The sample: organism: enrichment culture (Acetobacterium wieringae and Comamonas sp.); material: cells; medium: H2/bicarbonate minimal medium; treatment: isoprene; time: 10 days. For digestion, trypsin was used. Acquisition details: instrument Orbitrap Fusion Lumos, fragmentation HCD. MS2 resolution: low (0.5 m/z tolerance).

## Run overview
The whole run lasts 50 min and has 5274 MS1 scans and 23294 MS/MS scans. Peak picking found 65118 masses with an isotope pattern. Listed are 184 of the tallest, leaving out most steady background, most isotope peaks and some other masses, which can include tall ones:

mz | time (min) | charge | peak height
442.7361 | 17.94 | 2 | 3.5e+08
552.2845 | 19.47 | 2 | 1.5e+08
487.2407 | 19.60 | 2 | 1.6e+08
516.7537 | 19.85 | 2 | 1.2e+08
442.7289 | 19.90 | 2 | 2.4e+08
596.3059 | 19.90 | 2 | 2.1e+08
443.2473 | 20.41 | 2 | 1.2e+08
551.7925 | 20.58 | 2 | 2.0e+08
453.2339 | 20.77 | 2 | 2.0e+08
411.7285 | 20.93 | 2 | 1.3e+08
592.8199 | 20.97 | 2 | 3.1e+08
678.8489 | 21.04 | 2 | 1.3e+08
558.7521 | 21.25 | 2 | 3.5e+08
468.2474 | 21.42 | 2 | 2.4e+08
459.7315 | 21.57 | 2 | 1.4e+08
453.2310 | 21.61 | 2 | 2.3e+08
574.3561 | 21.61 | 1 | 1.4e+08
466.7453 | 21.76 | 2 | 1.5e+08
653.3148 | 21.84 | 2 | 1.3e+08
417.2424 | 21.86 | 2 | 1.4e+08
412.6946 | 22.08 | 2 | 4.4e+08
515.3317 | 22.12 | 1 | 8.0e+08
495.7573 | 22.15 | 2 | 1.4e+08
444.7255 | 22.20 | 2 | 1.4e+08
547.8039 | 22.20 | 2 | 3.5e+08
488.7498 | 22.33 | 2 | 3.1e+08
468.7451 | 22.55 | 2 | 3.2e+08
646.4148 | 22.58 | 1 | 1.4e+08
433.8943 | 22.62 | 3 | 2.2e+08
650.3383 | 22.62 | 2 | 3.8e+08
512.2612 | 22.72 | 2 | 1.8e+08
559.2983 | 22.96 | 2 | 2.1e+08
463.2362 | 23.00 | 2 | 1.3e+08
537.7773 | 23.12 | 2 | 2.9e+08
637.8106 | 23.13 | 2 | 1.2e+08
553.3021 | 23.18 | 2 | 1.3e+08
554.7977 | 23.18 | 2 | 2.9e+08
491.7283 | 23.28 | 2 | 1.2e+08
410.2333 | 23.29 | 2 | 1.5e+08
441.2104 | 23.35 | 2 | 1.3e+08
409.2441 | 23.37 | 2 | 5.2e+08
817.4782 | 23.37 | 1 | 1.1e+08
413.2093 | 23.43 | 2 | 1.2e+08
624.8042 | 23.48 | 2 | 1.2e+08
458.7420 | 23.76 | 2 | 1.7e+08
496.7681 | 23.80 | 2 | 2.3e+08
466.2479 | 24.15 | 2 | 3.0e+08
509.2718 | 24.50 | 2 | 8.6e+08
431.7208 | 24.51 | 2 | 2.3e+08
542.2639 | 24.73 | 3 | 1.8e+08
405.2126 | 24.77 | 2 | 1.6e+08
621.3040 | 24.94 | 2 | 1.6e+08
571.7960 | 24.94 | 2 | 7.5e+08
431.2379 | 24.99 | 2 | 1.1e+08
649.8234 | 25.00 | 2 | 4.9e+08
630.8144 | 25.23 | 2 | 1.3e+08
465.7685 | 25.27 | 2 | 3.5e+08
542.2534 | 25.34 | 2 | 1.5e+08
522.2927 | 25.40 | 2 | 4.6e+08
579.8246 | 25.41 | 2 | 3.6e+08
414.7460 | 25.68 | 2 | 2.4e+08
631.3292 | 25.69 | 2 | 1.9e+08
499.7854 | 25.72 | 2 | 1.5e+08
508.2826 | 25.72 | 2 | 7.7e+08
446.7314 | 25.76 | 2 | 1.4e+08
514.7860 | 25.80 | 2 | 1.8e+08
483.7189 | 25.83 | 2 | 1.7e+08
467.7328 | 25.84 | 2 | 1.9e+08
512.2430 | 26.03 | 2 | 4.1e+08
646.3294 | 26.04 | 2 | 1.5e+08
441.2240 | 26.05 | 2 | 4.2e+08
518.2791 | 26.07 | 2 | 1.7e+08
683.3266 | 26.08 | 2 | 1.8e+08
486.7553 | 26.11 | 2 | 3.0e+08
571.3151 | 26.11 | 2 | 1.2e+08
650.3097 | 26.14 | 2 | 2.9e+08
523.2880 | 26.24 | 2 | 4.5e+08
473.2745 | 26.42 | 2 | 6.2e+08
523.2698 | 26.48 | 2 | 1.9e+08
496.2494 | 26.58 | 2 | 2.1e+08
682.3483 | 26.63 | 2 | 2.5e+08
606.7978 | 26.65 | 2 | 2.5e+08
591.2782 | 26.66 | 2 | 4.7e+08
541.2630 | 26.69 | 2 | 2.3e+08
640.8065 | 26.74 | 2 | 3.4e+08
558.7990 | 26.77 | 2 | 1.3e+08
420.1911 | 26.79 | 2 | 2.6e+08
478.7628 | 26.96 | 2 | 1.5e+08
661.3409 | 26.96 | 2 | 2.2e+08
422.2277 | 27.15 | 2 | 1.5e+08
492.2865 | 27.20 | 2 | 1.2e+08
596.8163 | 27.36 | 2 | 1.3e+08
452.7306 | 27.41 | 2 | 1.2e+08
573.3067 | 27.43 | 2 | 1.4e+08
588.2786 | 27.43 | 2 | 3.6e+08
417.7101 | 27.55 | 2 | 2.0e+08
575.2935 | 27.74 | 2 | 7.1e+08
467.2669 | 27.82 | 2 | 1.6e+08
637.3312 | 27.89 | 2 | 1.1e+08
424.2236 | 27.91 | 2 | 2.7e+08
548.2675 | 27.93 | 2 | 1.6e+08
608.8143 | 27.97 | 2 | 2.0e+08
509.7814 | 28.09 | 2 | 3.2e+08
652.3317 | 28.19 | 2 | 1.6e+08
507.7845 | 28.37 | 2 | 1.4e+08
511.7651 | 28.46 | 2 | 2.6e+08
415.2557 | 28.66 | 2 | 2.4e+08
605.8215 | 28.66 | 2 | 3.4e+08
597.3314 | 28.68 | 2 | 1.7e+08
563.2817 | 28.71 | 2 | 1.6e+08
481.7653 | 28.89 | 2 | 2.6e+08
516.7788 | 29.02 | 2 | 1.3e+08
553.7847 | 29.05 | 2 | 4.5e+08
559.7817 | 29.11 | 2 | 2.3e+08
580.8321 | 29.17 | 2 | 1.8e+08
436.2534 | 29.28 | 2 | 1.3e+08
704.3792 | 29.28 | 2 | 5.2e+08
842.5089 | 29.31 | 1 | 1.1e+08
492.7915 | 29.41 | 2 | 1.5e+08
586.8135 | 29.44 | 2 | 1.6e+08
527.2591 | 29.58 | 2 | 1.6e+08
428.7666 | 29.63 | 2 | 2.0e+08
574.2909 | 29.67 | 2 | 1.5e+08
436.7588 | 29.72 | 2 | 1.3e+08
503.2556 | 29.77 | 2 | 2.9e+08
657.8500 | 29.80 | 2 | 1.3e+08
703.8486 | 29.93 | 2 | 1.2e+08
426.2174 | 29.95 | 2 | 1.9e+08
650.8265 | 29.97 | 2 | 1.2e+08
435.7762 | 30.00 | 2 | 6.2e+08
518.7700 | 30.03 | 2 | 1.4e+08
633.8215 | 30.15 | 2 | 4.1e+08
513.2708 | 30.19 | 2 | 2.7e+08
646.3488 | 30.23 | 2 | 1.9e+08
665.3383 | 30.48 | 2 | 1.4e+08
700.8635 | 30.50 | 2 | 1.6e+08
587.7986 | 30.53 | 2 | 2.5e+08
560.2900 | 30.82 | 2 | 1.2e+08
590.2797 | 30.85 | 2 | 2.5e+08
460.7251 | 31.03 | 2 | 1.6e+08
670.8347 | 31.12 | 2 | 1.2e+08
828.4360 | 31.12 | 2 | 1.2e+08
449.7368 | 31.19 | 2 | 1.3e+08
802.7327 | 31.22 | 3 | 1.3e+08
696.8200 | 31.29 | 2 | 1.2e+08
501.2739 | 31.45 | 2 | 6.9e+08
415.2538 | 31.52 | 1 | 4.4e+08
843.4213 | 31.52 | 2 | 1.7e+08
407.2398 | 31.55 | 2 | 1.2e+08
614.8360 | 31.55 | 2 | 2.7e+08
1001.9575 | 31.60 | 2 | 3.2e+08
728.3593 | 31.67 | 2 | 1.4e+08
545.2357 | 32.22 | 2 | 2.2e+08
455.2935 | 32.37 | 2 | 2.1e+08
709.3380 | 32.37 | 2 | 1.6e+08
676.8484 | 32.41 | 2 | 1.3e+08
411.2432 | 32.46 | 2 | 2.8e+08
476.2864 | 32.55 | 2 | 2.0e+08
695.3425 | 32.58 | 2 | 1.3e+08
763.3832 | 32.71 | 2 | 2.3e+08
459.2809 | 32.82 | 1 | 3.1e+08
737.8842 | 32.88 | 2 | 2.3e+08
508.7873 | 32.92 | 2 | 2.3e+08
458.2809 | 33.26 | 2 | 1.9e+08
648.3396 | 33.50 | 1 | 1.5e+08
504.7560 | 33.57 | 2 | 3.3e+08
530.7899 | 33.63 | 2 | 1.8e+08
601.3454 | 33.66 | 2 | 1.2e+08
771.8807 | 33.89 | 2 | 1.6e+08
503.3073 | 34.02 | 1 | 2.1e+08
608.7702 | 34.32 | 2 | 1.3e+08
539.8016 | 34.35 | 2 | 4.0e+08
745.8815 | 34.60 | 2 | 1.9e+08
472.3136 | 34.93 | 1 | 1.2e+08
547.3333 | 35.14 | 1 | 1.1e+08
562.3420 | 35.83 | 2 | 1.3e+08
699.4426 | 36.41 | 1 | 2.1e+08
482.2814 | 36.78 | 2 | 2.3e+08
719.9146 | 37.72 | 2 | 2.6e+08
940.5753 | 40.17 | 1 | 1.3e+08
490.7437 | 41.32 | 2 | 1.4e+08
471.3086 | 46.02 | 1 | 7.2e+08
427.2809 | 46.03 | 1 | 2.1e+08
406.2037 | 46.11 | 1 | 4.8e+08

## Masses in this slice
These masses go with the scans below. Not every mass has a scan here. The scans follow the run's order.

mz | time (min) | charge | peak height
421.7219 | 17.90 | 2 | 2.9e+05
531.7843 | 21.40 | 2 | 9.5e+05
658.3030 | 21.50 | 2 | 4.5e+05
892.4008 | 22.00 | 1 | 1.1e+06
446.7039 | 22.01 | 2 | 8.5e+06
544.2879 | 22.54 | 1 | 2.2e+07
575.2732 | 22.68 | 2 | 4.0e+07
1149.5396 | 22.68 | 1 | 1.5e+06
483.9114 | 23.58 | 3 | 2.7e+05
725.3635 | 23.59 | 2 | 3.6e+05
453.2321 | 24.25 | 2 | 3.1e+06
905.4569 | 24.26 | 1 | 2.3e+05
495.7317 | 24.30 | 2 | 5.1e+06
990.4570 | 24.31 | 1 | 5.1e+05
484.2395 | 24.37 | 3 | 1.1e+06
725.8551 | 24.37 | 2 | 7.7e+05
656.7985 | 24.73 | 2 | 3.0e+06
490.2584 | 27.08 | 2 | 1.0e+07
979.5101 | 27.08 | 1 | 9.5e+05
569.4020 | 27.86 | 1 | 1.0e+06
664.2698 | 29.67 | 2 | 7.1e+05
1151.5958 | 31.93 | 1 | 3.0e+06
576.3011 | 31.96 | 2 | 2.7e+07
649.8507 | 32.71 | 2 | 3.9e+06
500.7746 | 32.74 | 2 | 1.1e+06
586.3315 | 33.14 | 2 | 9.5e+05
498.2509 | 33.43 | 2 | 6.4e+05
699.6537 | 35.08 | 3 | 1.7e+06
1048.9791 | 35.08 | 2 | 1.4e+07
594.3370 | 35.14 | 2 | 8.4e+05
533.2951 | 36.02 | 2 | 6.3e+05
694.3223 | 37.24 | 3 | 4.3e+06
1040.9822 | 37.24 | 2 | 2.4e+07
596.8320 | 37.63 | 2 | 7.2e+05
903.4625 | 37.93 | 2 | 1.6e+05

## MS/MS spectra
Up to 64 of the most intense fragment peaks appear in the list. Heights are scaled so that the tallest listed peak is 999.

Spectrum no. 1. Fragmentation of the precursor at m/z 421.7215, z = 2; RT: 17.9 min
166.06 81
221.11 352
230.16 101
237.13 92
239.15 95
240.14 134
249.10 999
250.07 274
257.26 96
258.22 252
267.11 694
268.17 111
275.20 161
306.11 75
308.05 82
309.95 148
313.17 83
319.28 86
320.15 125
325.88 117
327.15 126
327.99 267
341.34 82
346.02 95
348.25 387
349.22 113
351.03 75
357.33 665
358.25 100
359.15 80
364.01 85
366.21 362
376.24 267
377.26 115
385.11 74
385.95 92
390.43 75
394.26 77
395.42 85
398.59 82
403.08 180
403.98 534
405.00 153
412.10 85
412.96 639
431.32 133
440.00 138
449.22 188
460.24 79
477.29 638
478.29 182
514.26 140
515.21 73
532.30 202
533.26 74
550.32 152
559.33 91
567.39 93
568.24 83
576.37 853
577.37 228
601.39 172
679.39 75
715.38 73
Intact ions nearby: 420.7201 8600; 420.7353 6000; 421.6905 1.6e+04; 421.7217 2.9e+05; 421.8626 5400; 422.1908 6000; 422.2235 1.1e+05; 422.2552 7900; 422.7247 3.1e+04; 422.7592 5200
Peak annotations: 275.20 y2; 376.24 y3; 477.29 y4; 576.37 y5; 357.33 y6(2+); 267.11 b2; 366.21 b3; 460.24 y4-17; 559.33 y5-17; 249.10 b2-18; 449.22 b4-18; 550.32 b5-18; 679.39 b6-17; 239.15 a2; 348.25 b3-18 or y6-18(2+); 412.96 precursor-18(2+); 478.29 y4 13C; 577.37 y5 13C
First choice: EHVTTQK
Confidence: 0.99

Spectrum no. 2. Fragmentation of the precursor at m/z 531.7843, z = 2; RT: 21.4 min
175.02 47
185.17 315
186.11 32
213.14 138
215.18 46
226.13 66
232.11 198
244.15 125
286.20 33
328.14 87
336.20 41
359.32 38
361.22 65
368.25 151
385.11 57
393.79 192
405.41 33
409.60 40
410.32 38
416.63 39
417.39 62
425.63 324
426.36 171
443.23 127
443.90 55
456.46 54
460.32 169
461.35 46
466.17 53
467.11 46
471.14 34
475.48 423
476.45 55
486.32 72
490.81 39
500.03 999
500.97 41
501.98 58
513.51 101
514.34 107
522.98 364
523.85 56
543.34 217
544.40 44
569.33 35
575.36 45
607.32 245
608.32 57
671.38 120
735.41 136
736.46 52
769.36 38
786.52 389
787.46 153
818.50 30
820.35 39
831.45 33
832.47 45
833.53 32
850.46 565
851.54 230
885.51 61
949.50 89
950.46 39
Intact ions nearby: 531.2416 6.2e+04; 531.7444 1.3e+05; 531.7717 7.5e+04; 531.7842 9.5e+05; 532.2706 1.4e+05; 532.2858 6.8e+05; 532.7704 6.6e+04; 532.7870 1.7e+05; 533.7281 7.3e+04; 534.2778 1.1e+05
Peak annotations: 175.02 y1; 232.11 y2; 361.22 y3; 460.32 y4; 607.32 y5; 735.41 y6; 368.25 y6(2+); 850.46 y7; 425.63 y7(2+); 949.50 y8; 475.48 y8(2+); 213.14 b2; 328.14 b3; 831.45 b7; 215.18 y2-17; 443.23 y4-17; 832.47 y7-18; 185.17 a2; 575.36 a5; 522.98 precursor-18(2+); 461.35 y4 13C; 608.32 y5 13C; 736.46 y6 13C; 851.54 y7 13C; 950.46 y8 13C
First choice: IVDKM[Oxidation]VEGR
Confidence: 0.99

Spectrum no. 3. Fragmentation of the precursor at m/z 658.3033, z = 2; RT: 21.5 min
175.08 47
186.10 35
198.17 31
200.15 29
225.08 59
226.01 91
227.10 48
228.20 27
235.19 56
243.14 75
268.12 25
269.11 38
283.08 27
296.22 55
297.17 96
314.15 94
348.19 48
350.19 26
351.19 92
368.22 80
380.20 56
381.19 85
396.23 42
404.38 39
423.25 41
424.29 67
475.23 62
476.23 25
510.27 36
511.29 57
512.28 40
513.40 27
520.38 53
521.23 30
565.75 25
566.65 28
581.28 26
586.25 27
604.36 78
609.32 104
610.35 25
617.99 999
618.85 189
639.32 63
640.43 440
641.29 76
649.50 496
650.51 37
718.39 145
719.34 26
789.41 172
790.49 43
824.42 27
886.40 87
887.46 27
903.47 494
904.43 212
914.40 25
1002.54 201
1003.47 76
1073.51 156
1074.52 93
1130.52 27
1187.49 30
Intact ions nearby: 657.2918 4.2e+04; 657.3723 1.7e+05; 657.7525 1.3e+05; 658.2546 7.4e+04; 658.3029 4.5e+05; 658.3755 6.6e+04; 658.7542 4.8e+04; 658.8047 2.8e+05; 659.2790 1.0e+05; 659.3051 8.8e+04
Peak annotations: 175.08 y1; 404.38 y3; 475.23 y4; 604.36 y5; 718.39 y6; 789.41 y7; 903.47 y8; 1002.54 y9; 1073.51 y10; 243.14 b2; 314.15 b3; 586.25 y5-18; 886.40 y8-17; 225.08 b2-18; 226.01 b2-17; 296.22 b3-18; 297.17 b3-17; 396.23 b4-17; 510.27 b5-17; 581.28 b6-17; 824.42 b8-17; 649.50 precursor-18(2+); 476.23 y4 13C; 719.34 y6 13C; 790.49 y7 13C; 887.46 y8-17 13C; 904.43 y8 13C; 1003.47 y9 13C; 1074.52 y10 13C
First choice: QNAVNANEANDR
Confidence: 0.99

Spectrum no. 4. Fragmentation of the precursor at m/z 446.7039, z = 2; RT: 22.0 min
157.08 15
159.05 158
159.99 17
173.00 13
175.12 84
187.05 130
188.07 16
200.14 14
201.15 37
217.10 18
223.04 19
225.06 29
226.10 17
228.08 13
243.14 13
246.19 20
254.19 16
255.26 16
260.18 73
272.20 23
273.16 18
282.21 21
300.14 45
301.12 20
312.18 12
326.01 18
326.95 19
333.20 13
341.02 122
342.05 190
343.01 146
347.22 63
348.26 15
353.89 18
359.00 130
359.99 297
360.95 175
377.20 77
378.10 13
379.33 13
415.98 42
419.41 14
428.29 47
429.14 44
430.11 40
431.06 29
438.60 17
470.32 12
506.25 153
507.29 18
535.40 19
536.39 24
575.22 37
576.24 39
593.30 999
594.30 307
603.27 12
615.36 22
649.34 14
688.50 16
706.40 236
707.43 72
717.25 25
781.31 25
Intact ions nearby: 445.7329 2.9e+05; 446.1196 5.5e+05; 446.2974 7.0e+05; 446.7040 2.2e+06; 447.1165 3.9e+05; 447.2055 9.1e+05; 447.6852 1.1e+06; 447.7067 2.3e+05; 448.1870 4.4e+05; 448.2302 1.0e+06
Peak annotations: 175.12 y1; 377.20 y3; 506.25 y4; 593.30 y5; 706.40 y6; 187.05 b2; 300.14 b3; 575.22 y5-18; 576.24 y5-17; 282.21 b3-18; 159.05 a2; 378.10 y3 13C; 507.29 y4 13C; 594.30 y5 13C; 707.43 y6 13C
First choice: DAISESDR
Confidence: 0.99

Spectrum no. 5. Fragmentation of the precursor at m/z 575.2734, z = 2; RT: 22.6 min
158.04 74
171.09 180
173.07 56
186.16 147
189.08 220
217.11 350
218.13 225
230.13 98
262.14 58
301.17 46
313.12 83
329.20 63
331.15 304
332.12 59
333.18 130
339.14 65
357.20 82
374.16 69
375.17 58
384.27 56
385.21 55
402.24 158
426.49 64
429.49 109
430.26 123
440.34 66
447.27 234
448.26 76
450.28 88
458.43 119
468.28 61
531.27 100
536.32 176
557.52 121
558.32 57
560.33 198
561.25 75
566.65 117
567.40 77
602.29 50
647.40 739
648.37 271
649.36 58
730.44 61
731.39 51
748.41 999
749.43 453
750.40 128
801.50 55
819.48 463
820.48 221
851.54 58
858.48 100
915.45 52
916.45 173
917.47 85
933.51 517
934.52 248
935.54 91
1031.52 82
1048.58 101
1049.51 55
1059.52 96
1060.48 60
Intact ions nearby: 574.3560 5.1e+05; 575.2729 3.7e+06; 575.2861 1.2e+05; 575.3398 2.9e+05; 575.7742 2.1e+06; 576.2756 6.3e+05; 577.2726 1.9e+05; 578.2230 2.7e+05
Peak annotations: 218.13 y2; 333.18 y3; 447.27 y4; 560.33 y5; 647.40 y6; 748.41 y7; 819.48 y8; 933.51 y9; 1048.58 y10; 217.11 b2; 331.15 b3; 402.24 b4; 430.26 y4-17; 730.44 y7-18; 801.50 y8-18; 916.45 y9-17; 458.43 y9-18(2+); 1031.52 y10-17; 313.12 b3-18; 384.27 b4-18; 189.08 a2; 374.16 a4; 448.26 y4 13C; 561.25 y5 13C; 648.37 y6 13C; 749.43 y7 13C; 820.48 y8 13C; 917.47 y9-17 13C; 934.52 y9 13C; 1049.51 y10 13C
First choice: TDNATSLNDAK
Confidence: 0.99

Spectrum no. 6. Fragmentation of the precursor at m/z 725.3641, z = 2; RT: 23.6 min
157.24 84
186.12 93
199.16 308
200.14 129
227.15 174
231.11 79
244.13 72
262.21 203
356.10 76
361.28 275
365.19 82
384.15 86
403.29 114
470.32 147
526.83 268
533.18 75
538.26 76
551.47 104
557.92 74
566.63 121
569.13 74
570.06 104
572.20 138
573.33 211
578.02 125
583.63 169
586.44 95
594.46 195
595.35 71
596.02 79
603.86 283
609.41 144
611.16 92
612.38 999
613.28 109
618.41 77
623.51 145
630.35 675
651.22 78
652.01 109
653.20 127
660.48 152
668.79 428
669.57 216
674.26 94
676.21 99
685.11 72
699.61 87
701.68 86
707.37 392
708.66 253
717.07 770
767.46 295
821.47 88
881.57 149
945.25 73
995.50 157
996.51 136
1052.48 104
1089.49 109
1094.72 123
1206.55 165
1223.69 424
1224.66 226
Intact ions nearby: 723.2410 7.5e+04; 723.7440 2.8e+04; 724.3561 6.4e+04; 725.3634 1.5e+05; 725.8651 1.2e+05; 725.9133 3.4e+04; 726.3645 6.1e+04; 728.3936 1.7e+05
Peak annotations: 262.21 y2; 361.28 y3; 573.33 y5; 630.35 y6; 767.46 y7; 384.15 y7(2+); 881.57 y8; 995.50 y9; 1052.48 y10; 526.83 y10(2+); 1223.69 y12; 668.79 y13(2+); 227.15 b2; 1089.49 b11; 157.24 y1-18; 244.13 y2-18; 1206.55 y12-17; 199.16 a2; 612.38 y12(2+) or y6-18; 1224.66 y12 13C
First choice: IIGNGNNHGPDVSR
Confidence: 0.99

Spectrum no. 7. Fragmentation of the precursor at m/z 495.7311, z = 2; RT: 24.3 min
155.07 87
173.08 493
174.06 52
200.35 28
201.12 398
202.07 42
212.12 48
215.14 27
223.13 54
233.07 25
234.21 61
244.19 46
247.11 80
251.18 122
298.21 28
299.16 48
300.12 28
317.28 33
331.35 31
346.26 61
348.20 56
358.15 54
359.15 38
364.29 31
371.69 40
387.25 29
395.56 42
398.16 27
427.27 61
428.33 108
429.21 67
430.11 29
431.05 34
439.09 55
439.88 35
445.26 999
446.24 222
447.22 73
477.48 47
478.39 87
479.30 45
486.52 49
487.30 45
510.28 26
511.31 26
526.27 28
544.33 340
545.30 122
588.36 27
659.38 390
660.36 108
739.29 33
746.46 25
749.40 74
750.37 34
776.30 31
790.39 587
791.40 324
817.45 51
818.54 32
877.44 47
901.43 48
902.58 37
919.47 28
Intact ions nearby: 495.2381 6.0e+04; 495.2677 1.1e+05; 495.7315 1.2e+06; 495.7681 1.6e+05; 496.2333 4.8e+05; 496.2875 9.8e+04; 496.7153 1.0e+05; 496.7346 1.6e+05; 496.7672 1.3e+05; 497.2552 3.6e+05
Peak annotations: 234.21 y2; 348.20 y3; 445.26 y4; 544.33 y5; 659.38 y6; 790.39 y7; 919.47 y8; 201.12 b2; 447.22 b4; 427.27 y4-18; 428.33 y4-17; 526.27 y5-18; 901.43 y8-18; 739.29 b7-18; 173.08 a2; 446.24 y4 13C; 545.30 y5 13C; 660.36 y6 13C; 791.40 y7 13C
First choice: AEMDVPNSK
Confidence: 0.99

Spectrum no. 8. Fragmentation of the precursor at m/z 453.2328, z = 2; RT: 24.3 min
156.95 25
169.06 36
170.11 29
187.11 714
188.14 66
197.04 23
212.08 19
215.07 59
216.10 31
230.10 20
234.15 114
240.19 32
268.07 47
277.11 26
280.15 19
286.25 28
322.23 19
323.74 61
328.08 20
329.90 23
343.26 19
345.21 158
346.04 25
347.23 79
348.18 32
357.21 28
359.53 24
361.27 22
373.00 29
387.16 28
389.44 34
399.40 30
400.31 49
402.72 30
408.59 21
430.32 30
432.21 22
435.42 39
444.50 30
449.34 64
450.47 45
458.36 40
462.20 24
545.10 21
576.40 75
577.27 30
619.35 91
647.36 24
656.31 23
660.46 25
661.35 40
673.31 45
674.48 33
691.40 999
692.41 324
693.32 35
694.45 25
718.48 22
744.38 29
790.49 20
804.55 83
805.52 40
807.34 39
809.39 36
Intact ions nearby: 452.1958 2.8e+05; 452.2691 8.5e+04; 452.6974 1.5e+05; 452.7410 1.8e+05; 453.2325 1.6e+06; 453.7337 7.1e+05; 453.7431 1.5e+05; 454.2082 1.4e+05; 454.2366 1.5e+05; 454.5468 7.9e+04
Peak annotations: 234.15 y2; 347.23 y3; 462.20 y4; 576.40 y5; 691.40 y6; 804.55 y7; 215.07 b2; 673.31 y6-18; 187.11 a2; 577.27 y5 13C; 692.41 y6 13C; 805.52 y7 13C
First choice: TIDNDLSK
Confidence: 0.99

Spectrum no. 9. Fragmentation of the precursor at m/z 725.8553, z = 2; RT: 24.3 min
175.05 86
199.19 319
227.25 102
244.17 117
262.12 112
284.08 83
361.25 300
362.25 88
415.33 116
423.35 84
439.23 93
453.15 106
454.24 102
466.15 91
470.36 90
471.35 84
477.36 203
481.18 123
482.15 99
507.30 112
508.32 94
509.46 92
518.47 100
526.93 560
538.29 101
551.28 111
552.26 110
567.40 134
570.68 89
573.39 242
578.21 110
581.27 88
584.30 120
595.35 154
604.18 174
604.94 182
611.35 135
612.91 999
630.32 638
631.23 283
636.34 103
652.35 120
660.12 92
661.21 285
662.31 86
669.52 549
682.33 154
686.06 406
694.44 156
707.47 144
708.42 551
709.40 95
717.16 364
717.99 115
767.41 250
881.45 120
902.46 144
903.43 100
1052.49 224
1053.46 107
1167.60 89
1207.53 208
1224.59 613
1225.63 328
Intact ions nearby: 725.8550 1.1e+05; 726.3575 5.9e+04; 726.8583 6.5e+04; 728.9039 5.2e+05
Against scan 6, this peptide measures about 0.98 Da heavier. Recurring here: that scan's y2, y3, y5, y6, y7, y8, y10 and y10(2+).
Peak annotations: 175.05 y1; 262.12 y2; 361.25 y3; 573.39 y5; 630.32 y6; 767.41 y7; 881.45 y8; 1052.49 y10; 526.93 y10(2+); 1167.60 y11; 584.30 y11(2+); 1224.59 y12; 612.91 y12(2+); 669.52 y13(2+); 227.25 b2; 284.08 b3; 244.17 y2-18; 1207.53 y12-17; 439.23 b5-17; 199.19 a2; 717.16 precursor-18(2+); 362.25 y3 13C; 631.23 y6 13C; 1053.46 y10 13C; 1225.63 y12 13C
First choice: IIGN[Deamidated]GNNHGPDVSR
Confidence: 0.95

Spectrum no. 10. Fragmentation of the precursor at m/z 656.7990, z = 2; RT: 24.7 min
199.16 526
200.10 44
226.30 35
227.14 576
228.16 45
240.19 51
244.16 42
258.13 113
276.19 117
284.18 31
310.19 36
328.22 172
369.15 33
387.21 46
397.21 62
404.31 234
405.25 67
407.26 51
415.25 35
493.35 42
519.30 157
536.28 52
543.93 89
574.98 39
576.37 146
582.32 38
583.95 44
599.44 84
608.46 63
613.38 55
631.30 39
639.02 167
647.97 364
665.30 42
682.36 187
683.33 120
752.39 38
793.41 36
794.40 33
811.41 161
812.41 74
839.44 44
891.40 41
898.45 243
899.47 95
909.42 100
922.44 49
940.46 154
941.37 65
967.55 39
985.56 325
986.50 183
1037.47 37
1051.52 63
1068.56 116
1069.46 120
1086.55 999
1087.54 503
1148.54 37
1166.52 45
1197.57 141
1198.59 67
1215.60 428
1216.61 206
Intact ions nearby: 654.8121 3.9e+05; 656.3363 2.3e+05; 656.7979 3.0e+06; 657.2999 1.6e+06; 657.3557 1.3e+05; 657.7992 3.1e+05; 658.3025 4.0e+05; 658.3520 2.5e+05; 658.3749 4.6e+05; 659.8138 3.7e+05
Peak annotations: 276.19 y2; 404.31 y3; 519.30 y4; 682.36 y5; 811.41 y6; 898.45 y7; 985.56 y8; 493.35 y8(2+); 1086.55 y9; 543.93 y9(2+); 1215.60 y10; 608.46 y10(2+); 227.14 b2; 328.22 b3; 415.25 b4; 631.30 b6; 909.42 b8; 1037.47 b9; 1166.52 b10; 258.13 y2-18; 665.30 y5-17; 793.41 y6-18; 967.55 y8-18; 1068.56 y9-18; 1069.46 y9-17; 1197.57 y10-18; 599.44 y10-18(2+); 310.19 b3-18; 397.21 b4-18; 613.38 b6-18; 891.40 b8-18; 1148.54 b10-18; 199.16 a2; 647.97 precursor-18(2+); 405.25 y3 13C; 812.41 y6 13C; 899.47 y7 13C; 986.50 y8 13C; 1087.54 y9 13C; 1216.61 y10 13C
First choice: PETSSEYDKEK
Confidence: 0.99

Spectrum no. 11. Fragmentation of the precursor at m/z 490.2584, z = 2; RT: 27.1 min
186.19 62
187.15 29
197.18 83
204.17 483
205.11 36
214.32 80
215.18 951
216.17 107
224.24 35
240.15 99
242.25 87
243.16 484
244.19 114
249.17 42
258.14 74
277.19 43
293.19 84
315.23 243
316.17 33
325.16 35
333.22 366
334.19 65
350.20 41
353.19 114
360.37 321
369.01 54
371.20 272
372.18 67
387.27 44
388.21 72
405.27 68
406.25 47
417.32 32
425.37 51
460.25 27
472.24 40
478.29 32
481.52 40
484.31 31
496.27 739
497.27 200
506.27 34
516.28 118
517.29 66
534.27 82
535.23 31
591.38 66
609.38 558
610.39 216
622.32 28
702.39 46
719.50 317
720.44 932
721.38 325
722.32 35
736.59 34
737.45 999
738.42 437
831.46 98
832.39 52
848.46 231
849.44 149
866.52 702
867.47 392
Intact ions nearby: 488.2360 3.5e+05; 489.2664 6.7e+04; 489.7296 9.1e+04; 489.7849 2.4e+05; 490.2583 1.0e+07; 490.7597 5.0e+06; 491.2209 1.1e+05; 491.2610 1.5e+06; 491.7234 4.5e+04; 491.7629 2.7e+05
Peak annotations: 204.17 y2; 333.22 y3; 496.27 y4; 609.38 y5; 737.45 y6; 866.52 y7; 243.16 b2; 371.20 b3; 484.31 b4; 186.19 y2-18; 315.23 y3-18; 478.29 y4-18; 591.38 y5-18; 848.46 y7-18; 353.19 b3-18; 215.18 a2; 372.18 b3 13C; 497.27 y4 13C; 610.39 y5 13C; 738.42 y6 13C; 867.47 y7 13C
First choice: LEQLYEGK
Confidence: 0.99

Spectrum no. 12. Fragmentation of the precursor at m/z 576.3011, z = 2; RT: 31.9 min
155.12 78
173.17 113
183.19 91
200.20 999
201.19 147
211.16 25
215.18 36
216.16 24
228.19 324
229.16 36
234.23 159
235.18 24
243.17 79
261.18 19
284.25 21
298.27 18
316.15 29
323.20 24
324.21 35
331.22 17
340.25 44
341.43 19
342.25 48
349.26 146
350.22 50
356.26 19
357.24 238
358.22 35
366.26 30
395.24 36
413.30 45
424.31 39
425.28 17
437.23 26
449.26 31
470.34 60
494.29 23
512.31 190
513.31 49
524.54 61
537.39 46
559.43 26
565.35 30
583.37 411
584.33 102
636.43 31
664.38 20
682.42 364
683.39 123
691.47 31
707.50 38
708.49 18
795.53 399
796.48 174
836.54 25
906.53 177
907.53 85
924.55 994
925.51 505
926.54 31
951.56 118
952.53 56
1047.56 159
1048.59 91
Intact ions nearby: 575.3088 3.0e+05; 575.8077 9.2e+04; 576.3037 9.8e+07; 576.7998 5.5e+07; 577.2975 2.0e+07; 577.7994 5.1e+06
Peak annotations: 234.23 y2; 349.26 y3; 512.31 y4; 583.37 y5; 682.42 y6; 795.53 y7; 924.55 y8; 228.19 b2; 357.24 b3; 470.34 b4; 331.22 y3-18; 494.29 y4-18; 565.35 y5-18; 664.38 y6-18; 906.53 y8-18; 211.16 b2-17; 340.25 b3-17; 200.20 a2; 350.22 y3 13C; 358.22 b3 13C; 513.31 y4 13C; 584.33 y5 13C; 683.39 y6 13C; 796.48 y7 13C; 925.51 y8 13C
First choice: NIELVAYDSK
Confidence: 0.99

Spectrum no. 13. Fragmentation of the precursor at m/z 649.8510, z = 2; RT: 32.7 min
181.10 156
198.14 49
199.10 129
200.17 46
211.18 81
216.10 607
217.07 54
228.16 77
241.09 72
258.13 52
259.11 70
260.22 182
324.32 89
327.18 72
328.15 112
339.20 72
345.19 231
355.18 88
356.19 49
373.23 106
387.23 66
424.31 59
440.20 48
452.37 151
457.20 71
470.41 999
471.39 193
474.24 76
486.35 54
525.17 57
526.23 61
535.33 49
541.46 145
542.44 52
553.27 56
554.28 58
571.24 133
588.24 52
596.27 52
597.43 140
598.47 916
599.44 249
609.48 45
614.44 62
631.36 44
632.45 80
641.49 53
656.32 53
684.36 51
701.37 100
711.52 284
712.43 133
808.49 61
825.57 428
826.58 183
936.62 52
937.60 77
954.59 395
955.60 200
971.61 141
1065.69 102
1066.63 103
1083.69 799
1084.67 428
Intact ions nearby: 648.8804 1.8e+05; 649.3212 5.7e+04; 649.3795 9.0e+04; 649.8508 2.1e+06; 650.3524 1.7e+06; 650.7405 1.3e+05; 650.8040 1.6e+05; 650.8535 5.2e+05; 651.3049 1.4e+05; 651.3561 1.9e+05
Peak annotations: 260.22 y2; 373.23 y3; 470.41 y4; 541.46 y5; 598.47 y6; 711.52 y7; 825.57 y8; 954.59 y9; 1083.69 y10; 216.10 b2; 345.19 b3; 474.24 b4; 588.24 b5; 701.37 b6; 452.37 y4-18; 808.49 y8-17; 936.62 y9-18; 937.60 y9-17; 1065.69 y10-18; 1066.63 y10-17; 597.43 y11-18(2+); 198.14 b2-18; 199.10 b2-17; 327.18 b3-18; 328.15 b3-17; 457.20 b4-17; 571.24 b5-17; 684.36 b6-17; 471.39 y4 13C; 599.44 y6 13C; 712.43 y7 13C; 826.58 y8 13C; 955.60 y9 13C; 1084.67 y10 13C
First choice: SQEENLGAPLLK
Confidence: 0.99

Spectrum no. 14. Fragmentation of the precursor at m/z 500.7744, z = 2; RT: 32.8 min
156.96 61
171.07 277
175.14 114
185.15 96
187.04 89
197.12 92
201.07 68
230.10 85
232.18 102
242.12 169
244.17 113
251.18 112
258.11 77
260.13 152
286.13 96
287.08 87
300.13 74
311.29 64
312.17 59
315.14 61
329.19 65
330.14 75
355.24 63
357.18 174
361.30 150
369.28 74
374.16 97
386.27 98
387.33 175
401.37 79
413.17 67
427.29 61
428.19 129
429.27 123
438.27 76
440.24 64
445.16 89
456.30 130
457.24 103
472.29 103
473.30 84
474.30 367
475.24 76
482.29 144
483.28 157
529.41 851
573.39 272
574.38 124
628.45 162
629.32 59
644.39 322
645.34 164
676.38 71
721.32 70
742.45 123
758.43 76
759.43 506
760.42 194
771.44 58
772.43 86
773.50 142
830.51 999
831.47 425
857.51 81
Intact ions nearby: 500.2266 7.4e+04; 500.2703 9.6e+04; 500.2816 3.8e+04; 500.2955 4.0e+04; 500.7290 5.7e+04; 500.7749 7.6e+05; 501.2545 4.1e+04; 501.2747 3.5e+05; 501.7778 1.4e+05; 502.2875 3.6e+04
Peak annotations: 175.14 y1; 232.18 y2; 361.30 y3; 474.30 y4; 573.39 y5; 644.39 y6; 759.43 y7; 830.51 y8; 472.29 y9(2+); 171.07 b2; 242.12 b3; 357.18 b4; 428.19 b5; 456.30 y4-18; 329.19 a4; 475.24 y4 13C; 574.38 y5 13C; 645.34 y6 13C; 760.42 y7 13C; 831.47 y8 13C
First choice: GIADAVLEGR
Confidence: 0.99

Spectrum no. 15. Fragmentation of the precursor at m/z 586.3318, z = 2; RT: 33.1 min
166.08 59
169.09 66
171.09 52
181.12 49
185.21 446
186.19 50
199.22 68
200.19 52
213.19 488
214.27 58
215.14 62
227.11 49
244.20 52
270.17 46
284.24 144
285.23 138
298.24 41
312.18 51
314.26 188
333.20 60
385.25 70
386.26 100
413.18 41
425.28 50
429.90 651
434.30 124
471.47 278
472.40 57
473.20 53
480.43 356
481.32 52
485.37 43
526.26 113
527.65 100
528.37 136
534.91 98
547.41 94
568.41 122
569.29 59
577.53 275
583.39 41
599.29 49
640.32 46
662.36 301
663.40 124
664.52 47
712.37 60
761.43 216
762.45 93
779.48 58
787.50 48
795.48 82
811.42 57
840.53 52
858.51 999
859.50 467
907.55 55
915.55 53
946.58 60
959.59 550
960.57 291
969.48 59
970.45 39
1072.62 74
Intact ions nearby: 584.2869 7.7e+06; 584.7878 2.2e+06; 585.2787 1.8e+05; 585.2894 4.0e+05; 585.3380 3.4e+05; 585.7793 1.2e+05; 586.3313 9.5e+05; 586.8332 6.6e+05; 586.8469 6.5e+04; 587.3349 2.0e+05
Peak annotations: 333.20 y3; 434.30 y4; 547.41 y5; 662.36 y6; 761.43 y7; 858.51 y8; 429.90 y8(2+); 959.59 y9; 480.43 y9(2+); 1072.62 y10; 213.19 b2; 314.26 b3; 840.53 y8-18; 471.47 y9-18(2+); 185.21 a2; 577.53 precursor-18(2+); 663.40 y6 13C; 762.45 y7 13C; 859.50 y8 13C; 960.57 y9 13C
First choice: VLTPVDLTGEK
Confidence: 0.99

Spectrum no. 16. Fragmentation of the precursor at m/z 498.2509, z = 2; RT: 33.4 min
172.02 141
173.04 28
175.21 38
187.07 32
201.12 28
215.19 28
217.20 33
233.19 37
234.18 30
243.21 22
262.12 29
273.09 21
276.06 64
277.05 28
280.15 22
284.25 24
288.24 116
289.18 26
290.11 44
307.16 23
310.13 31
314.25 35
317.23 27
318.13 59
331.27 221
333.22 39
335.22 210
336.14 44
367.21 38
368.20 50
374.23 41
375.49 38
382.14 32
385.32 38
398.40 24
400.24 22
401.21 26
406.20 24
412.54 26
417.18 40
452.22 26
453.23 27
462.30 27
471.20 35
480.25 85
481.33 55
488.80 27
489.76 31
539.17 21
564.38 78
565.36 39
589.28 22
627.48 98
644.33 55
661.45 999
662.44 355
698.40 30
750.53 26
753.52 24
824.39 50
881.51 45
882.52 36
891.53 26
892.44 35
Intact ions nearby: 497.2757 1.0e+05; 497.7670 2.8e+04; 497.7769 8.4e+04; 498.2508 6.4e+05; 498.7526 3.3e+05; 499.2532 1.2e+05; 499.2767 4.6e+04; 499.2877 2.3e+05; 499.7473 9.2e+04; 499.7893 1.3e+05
Peak annotations: 175.21 y1; 288.24 y2; 564.38 y4; 661.45 y5; 331.27 y5(2+); 824.39 y6; 881.51 y7; 172.02 b2; 335.22 b3; 400.24 y3-17; 317.23 b3-18; 318.13 b3-17; 307.16 a3; 565.36 y4 13C; 662.44 y5 13C
First choice: NGYPFEIR
Confidence: 0.99

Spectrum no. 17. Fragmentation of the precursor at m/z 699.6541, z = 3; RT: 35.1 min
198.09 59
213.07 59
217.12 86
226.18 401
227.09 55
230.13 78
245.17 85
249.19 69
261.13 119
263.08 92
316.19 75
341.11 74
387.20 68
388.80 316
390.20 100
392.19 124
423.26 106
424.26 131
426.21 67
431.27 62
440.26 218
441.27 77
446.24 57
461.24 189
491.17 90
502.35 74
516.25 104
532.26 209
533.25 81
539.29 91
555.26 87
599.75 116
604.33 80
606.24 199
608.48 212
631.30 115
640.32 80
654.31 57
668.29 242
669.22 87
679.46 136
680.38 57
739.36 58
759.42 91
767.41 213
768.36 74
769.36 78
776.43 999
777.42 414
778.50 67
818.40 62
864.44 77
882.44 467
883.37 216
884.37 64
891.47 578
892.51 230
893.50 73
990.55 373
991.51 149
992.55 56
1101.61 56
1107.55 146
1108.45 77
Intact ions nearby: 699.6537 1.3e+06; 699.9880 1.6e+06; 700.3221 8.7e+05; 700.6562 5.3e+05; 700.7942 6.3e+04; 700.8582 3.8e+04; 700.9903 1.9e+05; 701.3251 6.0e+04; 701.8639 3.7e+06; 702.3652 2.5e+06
Peak annotations: 261.13 y2; 390.20 y3; 461.24 y4; 532.26 y5; 679.46 y6; 776.43 y7; 388.80 y7(2+); 891.47 y8; 446.24 y8(2+); 990.55 y9; 608.48 y11(2+); 424.26 b3; 539.29 b4; 668.29 b5; 767.41 b6; 882.44 b7; 1107.55 b9; 759.42 y7-17; 1101.61 y10-17; 864.44 b7-18; 249.19 a2; 640.32 a5; 739.36 a6; 533.25 y5 13C; 669.22 b5 13C; 680.38 y6 13C; 768.36 b6 13C; 777.42 y7 13C; 883.37 b7 13C; 892.51 y8 13C; 991.51 y9 13C; 1108.45 b9 13C
First choice: LYM[Oxidation]DEVDPQVDPFAAENK
Confidence: 0.99

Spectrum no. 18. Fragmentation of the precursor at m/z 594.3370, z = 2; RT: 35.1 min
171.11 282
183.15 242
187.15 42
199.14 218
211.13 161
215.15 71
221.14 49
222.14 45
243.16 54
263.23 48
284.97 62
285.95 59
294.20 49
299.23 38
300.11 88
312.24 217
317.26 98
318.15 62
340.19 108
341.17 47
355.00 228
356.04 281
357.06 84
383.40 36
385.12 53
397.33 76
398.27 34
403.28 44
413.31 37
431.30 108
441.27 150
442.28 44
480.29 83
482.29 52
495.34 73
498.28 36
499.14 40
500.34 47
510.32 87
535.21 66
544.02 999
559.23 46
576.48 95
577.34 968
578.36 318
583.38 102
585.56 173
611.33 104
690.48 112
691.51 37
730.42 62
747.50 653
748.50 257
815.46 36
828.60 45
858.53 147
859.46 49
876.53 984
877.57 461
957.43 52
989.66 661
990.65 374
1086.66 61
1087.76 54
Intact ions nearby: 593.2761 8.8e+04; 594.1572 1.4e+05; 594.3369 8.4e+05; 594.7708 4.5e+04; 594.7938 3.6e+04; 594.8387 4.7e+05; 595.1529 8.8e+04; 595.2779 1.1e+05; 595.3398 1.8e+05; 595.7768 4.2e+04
Peak annotations: 317.26 y3; 480.29 y4; 577.34 y5; 690.48 y6; 747.50 y7; 876.53 y8; 989.66 y9; 495.34 y9(2+); 1086.66 y10; 544.02 y10(2+); 199.14 b2; 312.24 b3; 441.27 b4; 498.28 b5; 611.33 b6; 243.16 y2-17; 299.23 y3-18; 730.42 y7-17; 858.53 y8-18; 294.20 b3-18; 171.11 a2; 413.31 a4; 583.38 a6; 585.56 precursor-18(2+); 442.28 b4 13C; 578.36 y5 13C; 691.51 y6 13C; 748.50 y7 13C; 877.57 y8 13C; 990.65 y9 13C; 1087.76 y10 13C
First choice: TPLEGIPYGLK
Confidence: 0.99

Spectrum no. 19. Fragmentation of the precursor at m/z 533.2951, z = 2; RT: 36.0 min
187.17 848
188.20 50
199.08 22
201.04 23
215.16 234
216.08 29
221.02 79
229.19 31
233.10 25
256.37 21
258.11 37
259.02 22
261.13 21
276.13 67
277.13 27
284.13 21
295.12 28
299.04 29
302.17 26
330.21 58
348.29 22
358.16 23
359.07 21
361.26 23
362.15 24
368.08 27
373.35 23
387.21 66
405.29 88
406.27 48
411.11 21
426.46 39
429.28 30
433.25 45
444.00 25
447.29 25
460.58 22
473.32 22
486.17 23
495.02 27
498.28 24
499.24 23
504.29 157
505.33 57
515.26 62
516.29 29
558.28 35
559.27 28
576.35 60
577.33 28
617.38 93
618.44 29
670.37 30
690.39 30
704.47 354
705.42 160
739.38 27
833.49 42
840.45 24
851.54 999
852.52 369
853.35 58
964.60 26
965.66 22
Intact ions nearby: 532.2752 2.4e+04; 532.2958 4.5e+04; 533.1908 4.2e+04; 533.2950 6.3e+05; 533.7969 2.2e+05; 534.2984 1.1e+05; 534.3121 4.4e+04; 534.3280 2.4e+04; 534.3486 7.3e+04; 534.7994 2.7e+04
Peak annotations: 276.13 y2; 405.29 y3; 504.29 y4; 617.38 y5; 704.47 y6; 851.54 y7; 964.60 y8; 215.16 b2; 362.15 b3; 387.21 y3-18; 833.49 y7-18; 187.17 a2; 505.33 y4 13C; 618.44 y5 13C; 705.42 y6 13C; 852.52 y7 13C
First choice: TLFSIVEEK
Confidence: 0.99

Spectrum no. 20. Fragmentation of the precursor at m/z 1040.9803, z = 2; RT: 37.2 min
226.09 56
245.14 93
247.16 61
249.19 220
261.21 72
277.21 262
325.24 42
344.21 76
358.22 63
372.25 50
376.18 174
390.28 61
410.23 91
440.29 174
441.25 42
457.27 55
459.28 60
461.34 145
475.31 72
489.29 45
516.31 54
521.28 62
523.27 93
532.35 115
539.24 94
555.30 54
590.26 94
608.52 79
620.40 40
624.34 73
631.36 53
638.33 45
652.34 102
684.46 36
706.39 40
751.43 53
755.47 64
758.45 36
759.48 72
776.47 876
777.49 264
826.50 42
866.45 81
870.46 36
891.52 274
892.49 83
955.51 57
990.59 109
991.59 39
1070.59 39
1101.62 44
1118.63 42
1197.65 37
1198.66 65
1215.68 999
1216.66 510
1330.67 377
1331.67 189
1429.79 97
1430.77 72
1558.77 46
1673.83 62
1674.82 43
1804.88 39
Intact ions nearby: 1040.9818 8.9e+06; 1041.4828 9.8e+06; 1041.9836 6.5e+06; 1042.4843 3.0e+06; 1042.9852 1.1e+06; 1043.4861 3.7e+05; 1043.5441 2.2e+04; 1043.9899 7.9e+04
Against scan 17, the neutral mass is about 15.99 Da lighter. The peaks in common include scan 17's y2, y4, y5, y7, y8, y9 and y11(2+). Shifted by that mass: that scan's b4 to 523.27, b5 to 652.34, b6 to 751.43, b7 to 866.45.
Peak annotations: 261.21 y2; 461.34 y4; 532.35 y5; 776.47 y7; 891.52 y8; 990.59 y9; 1118.63 y10; 1215.68 y11; 608.52 y11(2+); 1330.67 y12; 1429.79 y13; 1558.77 y14; 1804.88 y16; 277.21 b2; 523.27 b4; 652.34 b5; 751.43 b6; 866.45 b7; 372.25 y3-18; 758.45 y7-18; 759.48 y7-17; 1101.62 y10-17; 1197.65 y11-18; 1198.66 y11-17; 706.39 y13-18(2+); 249.19 a2; 624.34 a5; 777.49 y7 13C; 892.49 y8 13C; 991.59 y9 13C; 1216.66 y11 13C; 1331.67 y12 13C; 1430.77 y13 13C
First choice: LYMDEVDPQVDPFAAENK
Confidence: 0.99

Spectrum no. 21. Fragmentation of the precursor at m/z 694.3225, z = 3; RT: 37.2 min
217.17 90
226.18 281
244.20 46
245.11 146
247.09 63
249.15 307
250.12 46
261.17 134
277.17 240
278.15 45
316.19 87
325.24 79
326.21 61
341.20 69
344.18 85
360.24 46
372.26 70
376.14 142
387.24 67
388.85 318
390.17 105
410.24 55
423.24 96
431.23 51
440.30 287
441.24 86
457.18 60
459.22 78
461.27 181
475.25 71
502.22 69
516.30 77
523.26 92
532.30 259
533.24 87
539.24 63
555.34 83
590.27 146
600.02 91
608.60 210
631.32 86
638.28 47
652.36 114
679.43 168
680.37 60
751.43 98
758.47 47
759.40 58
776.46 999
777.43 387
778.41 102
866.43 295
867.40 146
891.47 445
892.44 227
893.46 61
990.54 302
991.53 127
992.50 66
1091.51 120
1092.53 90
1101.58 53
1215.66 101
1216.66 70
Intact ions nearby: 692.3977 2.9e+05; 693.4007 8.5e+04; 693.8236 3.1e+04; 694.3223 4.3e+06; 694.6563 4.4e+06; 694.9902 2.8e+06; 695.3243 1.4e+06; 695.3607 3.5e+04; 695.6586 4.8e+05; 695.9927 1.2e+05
Same neutral mass as scan 20, in a different charge state and at about the same time. Shared peaks include scan 20's y2, y4, y5, y7, y8, y9, y11 and y11(2+).
Peak annotations: 261.17 y2; 390.17 y3; 461.27 y4; 532.30 y5; 679.43 y6; 776.46 y7; 388.85 y7(2+); 891.47 y8; 990.54 y9; 1215.66 y11; 608.60 y11(2+); 277.17 b2; 523.26 b4; 652.36 b5; 751.43 b6; 866.43 b7; 1091.51 b9; 244.20 y2-17; 372.26 y3-18; 758.47 y7-18; 759.40 y7-17; 1101.58 y10-17; 249.15 a2; 533.24 y5 13C; 680.37 y6 13C; 777.43 y7 13C; 867.40 b7 13C; 892.44 y8 13C; 991.53 y9 13C; 1092.53 b9 13C; 1216.66 y11 13C
First choice: LYMDEVDPQVDPFAAENK
Confidence: 0.99

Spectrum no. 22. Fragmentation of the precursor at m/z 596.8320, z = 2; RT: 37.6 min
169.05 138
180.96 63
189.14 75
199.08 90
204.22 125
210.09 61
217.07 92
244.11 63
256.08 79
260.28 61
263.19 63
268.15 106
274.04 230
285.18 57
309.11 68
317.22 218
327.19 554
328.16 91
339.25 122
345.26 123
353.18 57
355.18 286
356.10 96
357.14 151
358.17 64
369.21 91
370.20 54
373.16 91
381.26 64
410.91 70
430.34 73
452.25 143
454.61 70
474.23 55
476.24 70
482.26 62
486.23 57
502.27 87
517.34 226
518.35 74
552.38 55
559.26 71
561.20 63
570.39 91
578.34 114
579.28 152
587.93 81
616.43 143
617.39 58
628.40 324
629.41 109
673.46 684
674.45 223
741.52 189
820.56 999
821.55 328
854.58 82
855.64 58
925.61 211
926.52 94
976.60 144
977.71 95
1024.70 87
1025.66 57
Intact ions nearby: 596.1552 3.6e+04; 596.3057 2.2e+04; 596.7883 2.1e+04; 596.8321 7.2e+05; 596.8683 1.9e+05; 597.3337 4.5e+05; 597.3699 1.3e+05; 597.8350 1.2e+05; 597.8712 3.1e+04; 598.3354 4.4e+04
Peak annotations: 204.22 y2; 317.22 y3; 430.34 y4; 517.34 y5; 616.43 y6; 673.46 y7; 820.56 y8; 410.91 y8(2+); 976.60 y10; 217.07 b2; 274.04 b3; 373.16 b4; 199.08 b2-18; 256.08 b3-18; 355.18 b4-18; 502.27 b5-18; 559.26 b6-18; 189.14 a2; 345.26 a4; 587.93 precursor-18(2+); 356.10 b4-18 13C; 518.35 y5 13C; 617.39 y6 13C; 674.45 y7 13C; 821.55 y8 13C; 977.71 y10 13C
First choice: ESGVFGVSILGK
Confidence: 0.99

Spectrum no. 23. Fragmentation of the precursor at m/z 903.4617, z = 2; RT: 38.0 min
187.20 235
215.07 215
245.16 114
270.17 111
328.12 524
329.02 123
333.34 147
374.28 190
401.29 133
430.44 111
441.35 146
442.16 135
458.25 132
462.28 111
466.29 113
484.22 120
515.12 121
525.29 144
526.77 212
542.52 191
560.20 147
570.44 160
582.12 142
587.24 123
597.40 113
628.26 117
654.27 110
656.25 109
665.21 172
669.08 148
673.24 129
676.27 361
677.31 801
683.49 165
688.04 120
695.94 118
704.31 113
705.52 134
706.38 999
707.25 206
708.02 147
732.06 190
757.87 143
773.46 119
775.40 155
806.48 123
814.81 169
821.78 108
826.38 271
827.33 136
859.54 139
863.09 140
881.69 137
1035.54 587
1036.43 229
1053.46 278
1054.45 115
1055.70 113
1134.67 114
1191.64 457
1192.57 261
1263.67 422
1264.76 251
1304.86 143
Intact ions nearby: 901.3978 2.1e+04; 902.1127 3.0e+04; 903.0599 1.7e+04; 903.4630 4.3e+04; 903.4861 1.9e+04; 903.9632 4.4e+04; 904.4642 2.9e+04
Peak annotations: 333.34 y3; 462.28 y4; 706.38 y6; 1035.54 y9; 1134.67 y10; 1191.64 y11; 1304.86 y12; 215.07 b2; 484.22 b5-18; 597.40 b6-18; 654.27 b7-18; 187.20 a2; 707.25 y6 13C; 1036.43 y9 13C; 1192.57 y11 13C
First choice: TLATDLGVSEIPFEGEK
Confidence: 0.99

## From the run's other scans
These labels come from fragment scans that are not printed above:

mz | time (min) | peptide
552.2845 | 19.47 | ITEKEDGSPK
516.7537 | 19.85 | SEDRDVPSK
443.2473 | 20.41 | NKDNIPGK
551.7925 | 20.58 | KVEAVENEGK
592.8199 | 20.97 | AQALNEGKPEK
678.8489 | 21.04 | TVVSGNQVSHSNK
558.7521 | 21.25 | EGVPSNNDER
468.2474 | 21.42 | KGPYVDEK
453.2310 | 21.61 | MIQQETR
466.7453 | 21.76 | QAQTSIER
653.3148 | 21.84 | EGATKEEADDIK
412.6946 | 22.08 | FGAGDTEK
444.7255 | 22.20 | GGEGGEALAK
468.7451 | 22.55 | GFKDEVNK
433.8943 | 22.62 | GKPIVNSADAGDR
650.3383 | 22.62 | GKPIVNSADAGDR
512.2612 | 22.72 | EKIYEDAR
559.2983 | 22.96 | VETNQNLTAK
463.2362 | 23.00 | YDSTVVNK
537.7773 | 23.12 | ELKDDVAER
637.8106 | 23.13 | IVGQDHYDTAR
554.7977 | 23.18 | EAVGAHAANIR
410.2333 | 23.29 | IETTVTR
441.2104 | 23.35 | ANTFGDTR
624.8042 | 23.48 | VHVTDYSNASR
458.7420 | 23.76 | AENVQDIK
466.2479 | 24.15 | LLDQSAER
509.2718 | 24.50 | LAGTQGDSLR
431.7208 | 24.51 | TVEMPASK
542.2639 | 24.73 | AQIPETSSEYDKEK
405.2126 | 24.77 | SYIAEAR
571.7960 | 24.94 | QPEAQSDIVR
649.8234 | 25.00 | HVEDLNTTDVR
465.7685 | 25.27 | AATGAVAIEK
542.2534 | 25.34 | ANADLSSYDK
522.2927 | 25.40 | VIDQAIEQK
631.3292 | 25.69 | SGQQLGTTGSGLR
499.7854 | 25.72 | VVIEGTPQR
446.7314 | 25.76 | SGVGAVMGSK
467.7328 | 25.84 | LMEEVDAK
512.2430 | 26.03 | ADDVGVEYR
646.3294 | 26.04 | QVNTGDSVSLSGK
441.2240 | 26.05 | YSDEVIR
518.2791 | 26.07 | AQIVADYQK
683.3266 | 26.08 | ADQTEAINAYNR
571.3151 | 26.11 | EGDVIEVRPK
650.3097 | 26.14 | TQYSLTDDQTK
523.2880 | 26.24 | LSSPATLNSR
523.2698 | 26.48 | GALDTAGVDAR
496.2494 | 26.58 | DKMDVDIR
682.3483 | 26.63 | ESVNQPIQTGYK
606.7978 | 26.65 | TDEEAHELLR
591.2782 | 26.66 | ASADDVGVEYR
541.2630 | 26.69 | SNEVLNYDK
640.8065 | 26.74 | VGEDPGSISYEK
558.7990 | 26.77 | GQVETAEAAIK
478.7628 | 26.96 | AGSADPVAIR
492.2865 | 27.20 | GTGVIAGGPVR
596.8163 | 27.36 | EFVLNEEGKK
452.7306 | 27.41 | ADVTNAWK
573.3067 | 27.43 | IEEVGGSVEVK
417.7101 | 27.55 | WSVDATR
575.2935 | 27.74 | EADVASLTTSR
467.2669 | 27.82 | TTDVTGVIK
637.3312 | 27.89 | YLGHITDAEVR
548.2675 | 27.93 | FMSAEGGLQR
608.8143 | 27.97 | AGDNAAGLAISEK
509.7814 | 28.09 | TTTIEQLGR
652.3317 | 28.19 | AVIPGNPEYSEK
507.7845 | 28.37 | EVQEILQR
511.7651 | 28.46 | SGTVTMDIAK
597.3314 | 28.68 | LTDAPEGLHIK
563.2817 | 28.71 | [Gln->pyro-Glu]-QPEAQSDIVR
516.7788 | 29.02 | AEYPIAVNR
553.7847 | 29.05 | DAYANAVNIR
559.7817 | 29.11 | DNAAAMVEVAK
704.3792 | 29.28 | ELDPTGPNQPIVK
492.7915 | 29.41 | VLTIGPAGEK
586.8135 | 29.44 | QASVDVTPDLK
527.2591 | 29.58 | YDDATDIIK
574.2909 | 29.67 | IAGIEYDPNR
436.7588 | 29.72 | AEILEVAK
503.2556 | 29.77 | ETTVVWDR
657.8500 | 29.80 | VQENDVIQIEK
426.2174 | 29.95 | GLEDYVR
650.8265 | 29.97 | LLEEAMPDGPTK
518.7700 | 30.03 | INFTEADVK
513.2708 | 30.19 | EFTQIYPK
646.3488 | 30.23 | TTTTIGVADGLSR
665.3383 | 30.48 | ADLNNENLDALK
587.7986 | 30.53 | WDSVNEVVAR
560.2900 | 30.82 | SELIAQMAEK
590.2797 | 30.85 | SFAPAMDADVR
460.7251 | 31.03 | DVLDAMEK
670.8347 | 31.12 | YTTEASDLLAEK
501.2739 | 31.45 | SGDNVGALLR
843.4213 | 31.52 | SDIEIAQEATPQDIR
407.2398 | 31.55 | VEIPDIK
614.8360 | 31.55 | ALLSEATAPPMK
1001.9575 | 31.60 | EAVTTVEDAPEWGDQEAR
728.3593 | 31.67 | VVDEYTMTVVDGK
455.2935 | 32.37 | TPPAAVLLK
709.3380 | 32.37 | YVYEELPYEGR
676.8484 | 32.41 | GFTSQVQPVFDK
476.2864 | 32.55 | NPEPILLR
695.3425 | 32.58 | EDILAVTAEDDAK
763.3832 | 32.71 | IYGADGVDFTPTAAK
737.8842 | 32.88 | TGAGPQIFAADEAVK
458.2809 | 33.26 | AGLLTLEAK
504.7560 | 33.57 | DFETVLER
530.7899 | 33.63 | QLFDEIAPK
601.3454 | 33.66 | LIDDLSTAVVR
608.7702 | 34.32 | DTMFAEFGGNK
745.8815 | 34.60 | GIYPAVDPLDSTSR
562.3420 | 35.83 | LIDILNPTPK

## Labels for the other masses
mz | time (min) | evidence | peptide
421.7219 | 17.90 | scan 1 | EHVTTQK
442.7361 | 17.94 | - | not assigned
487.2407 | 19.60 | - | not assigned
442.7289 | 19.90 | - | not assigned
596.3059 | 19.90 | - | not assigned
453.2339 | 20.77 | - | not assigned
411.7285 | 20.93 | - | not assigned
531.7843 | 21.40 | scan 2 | IVDKM[Oxidation]VEGR
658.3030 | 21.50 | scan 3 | QNAVNANEANDR
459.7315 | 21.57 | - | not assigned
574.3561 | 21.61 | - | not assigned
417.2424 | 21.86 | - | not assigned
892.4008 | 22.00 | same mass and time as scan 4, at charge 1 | DAISESDR
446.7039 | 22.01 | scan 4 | DAISESDR
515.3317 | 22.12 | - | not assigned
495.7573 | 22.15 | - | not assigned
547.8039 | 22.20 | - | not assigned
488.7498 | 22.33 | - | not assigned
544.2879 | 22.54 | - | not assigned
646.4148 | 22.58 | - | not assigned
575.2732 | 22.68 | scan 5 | TDNATSLNDAK
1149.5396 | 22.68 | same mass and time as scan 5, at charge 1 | TDNATSLNDAK
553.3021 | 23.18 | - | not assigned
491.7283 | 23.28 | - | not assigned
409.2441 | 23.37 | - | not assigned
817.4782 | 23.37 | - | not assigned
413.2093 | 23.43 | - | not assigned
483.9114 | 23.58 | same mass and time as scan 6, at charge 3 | IIGNGNNHGPDVSR
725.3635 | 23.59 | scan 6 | IIGNGNNHGPDVSR
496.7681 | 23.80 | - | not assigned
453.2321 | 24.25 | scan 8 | TIDNDLSK
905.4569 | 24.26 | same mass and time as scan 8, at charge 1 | TIDNDLSK
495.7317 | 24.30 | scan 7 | AEMDVPNSK
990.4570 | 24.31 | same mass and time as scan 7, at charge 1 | AEMDVPNSK
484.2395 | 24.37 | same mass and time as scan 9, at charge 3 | IIGN[Deamidated]GNNHGPDVSR
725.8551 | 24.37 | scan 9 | IIGN[Deamidated]GNNHGPDVSR
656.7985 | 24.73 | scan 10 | PETSSEYDKEK
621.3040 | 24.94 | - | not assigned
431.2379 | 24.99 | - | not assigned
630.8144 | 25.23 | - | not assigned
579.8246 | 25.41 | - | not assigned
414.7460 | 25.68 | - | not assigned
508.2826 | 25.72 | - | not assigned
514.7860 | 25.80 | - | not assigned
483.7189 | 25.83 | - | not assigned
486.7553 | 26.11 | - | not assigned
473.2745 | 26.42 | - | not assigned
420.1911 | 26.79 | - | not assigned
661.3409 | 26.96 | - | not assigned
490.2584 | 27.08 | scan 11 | LEQLYEGK
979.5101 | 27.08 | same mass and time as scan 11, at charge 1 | LEQLYEGK
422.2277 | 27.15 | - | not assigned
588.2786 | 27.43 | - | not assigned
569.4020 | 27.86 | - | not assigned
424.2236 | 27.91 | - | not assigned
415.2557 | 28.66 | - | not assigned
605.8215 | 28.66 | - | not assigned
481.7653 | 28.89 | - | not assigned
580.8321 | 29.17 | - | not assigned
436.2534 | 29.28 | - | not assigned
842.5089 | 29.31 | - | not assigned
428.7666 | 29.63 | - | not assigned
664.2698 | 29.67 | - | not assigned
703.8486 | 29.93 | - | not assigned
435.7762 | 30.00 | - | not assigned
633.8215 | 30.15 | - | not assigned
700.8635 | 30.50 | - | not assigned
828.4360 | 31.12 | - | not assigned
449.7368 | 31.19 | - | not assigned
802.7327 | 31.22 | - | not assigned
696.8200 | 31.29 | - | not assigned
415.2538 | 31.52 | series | probably an ethoxylated polymer, in a series 44.026 Da apart in neutral mass
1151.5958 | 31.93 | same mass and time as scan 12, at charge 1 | NIELVAYDSK
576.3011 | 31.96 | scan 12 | NIELVAYDSK
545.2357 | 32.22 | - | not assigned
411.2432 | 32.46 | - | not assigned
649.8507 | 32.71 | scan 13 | SQEENLGAPLLK
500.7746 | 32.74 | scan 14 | GIADAVLEGR
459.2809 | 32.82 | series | probably an ethoxylated polymer, in a series 44.026 Da apart in neutral mass
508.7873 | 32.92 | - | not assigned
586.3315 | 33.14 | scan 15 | VLTPVDLTGEK
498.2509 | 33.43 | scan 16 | NGYPFEIR
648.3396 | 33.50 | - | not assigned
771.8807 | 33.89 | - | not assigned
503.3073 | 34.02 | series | probably an ethoxylated polymer, in a series 44.026 Da apart in neutral mass
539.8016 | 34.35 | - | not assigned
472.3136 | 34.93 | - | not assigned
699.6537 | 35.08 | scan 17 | LYM[Oxidation]DEVDPQVDPFAAENK
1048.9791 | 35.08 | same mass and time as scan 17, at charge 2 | LYM[Oxidation]DEVDPQVDPFAAENK
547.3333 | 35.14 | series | probably an ethoxylated polymer, in a series 44.026 Da apart in neutral mass
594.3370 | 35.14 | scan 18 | TPLEGIPYGLK
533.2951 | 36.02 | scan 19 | TLFSIVEEK
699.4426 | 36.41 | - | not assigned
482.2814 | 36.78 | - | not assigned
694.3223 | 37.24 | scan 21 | LYMDEVDPQVDPFAAENK
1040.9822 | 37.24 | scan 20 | LYMDEVDPQVDPFAAENK
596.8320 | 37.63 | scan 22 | ESGVFGVSILGK
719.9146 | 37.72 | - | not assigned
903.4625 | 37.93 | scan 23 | TLATDLGVSEIPFEGEK
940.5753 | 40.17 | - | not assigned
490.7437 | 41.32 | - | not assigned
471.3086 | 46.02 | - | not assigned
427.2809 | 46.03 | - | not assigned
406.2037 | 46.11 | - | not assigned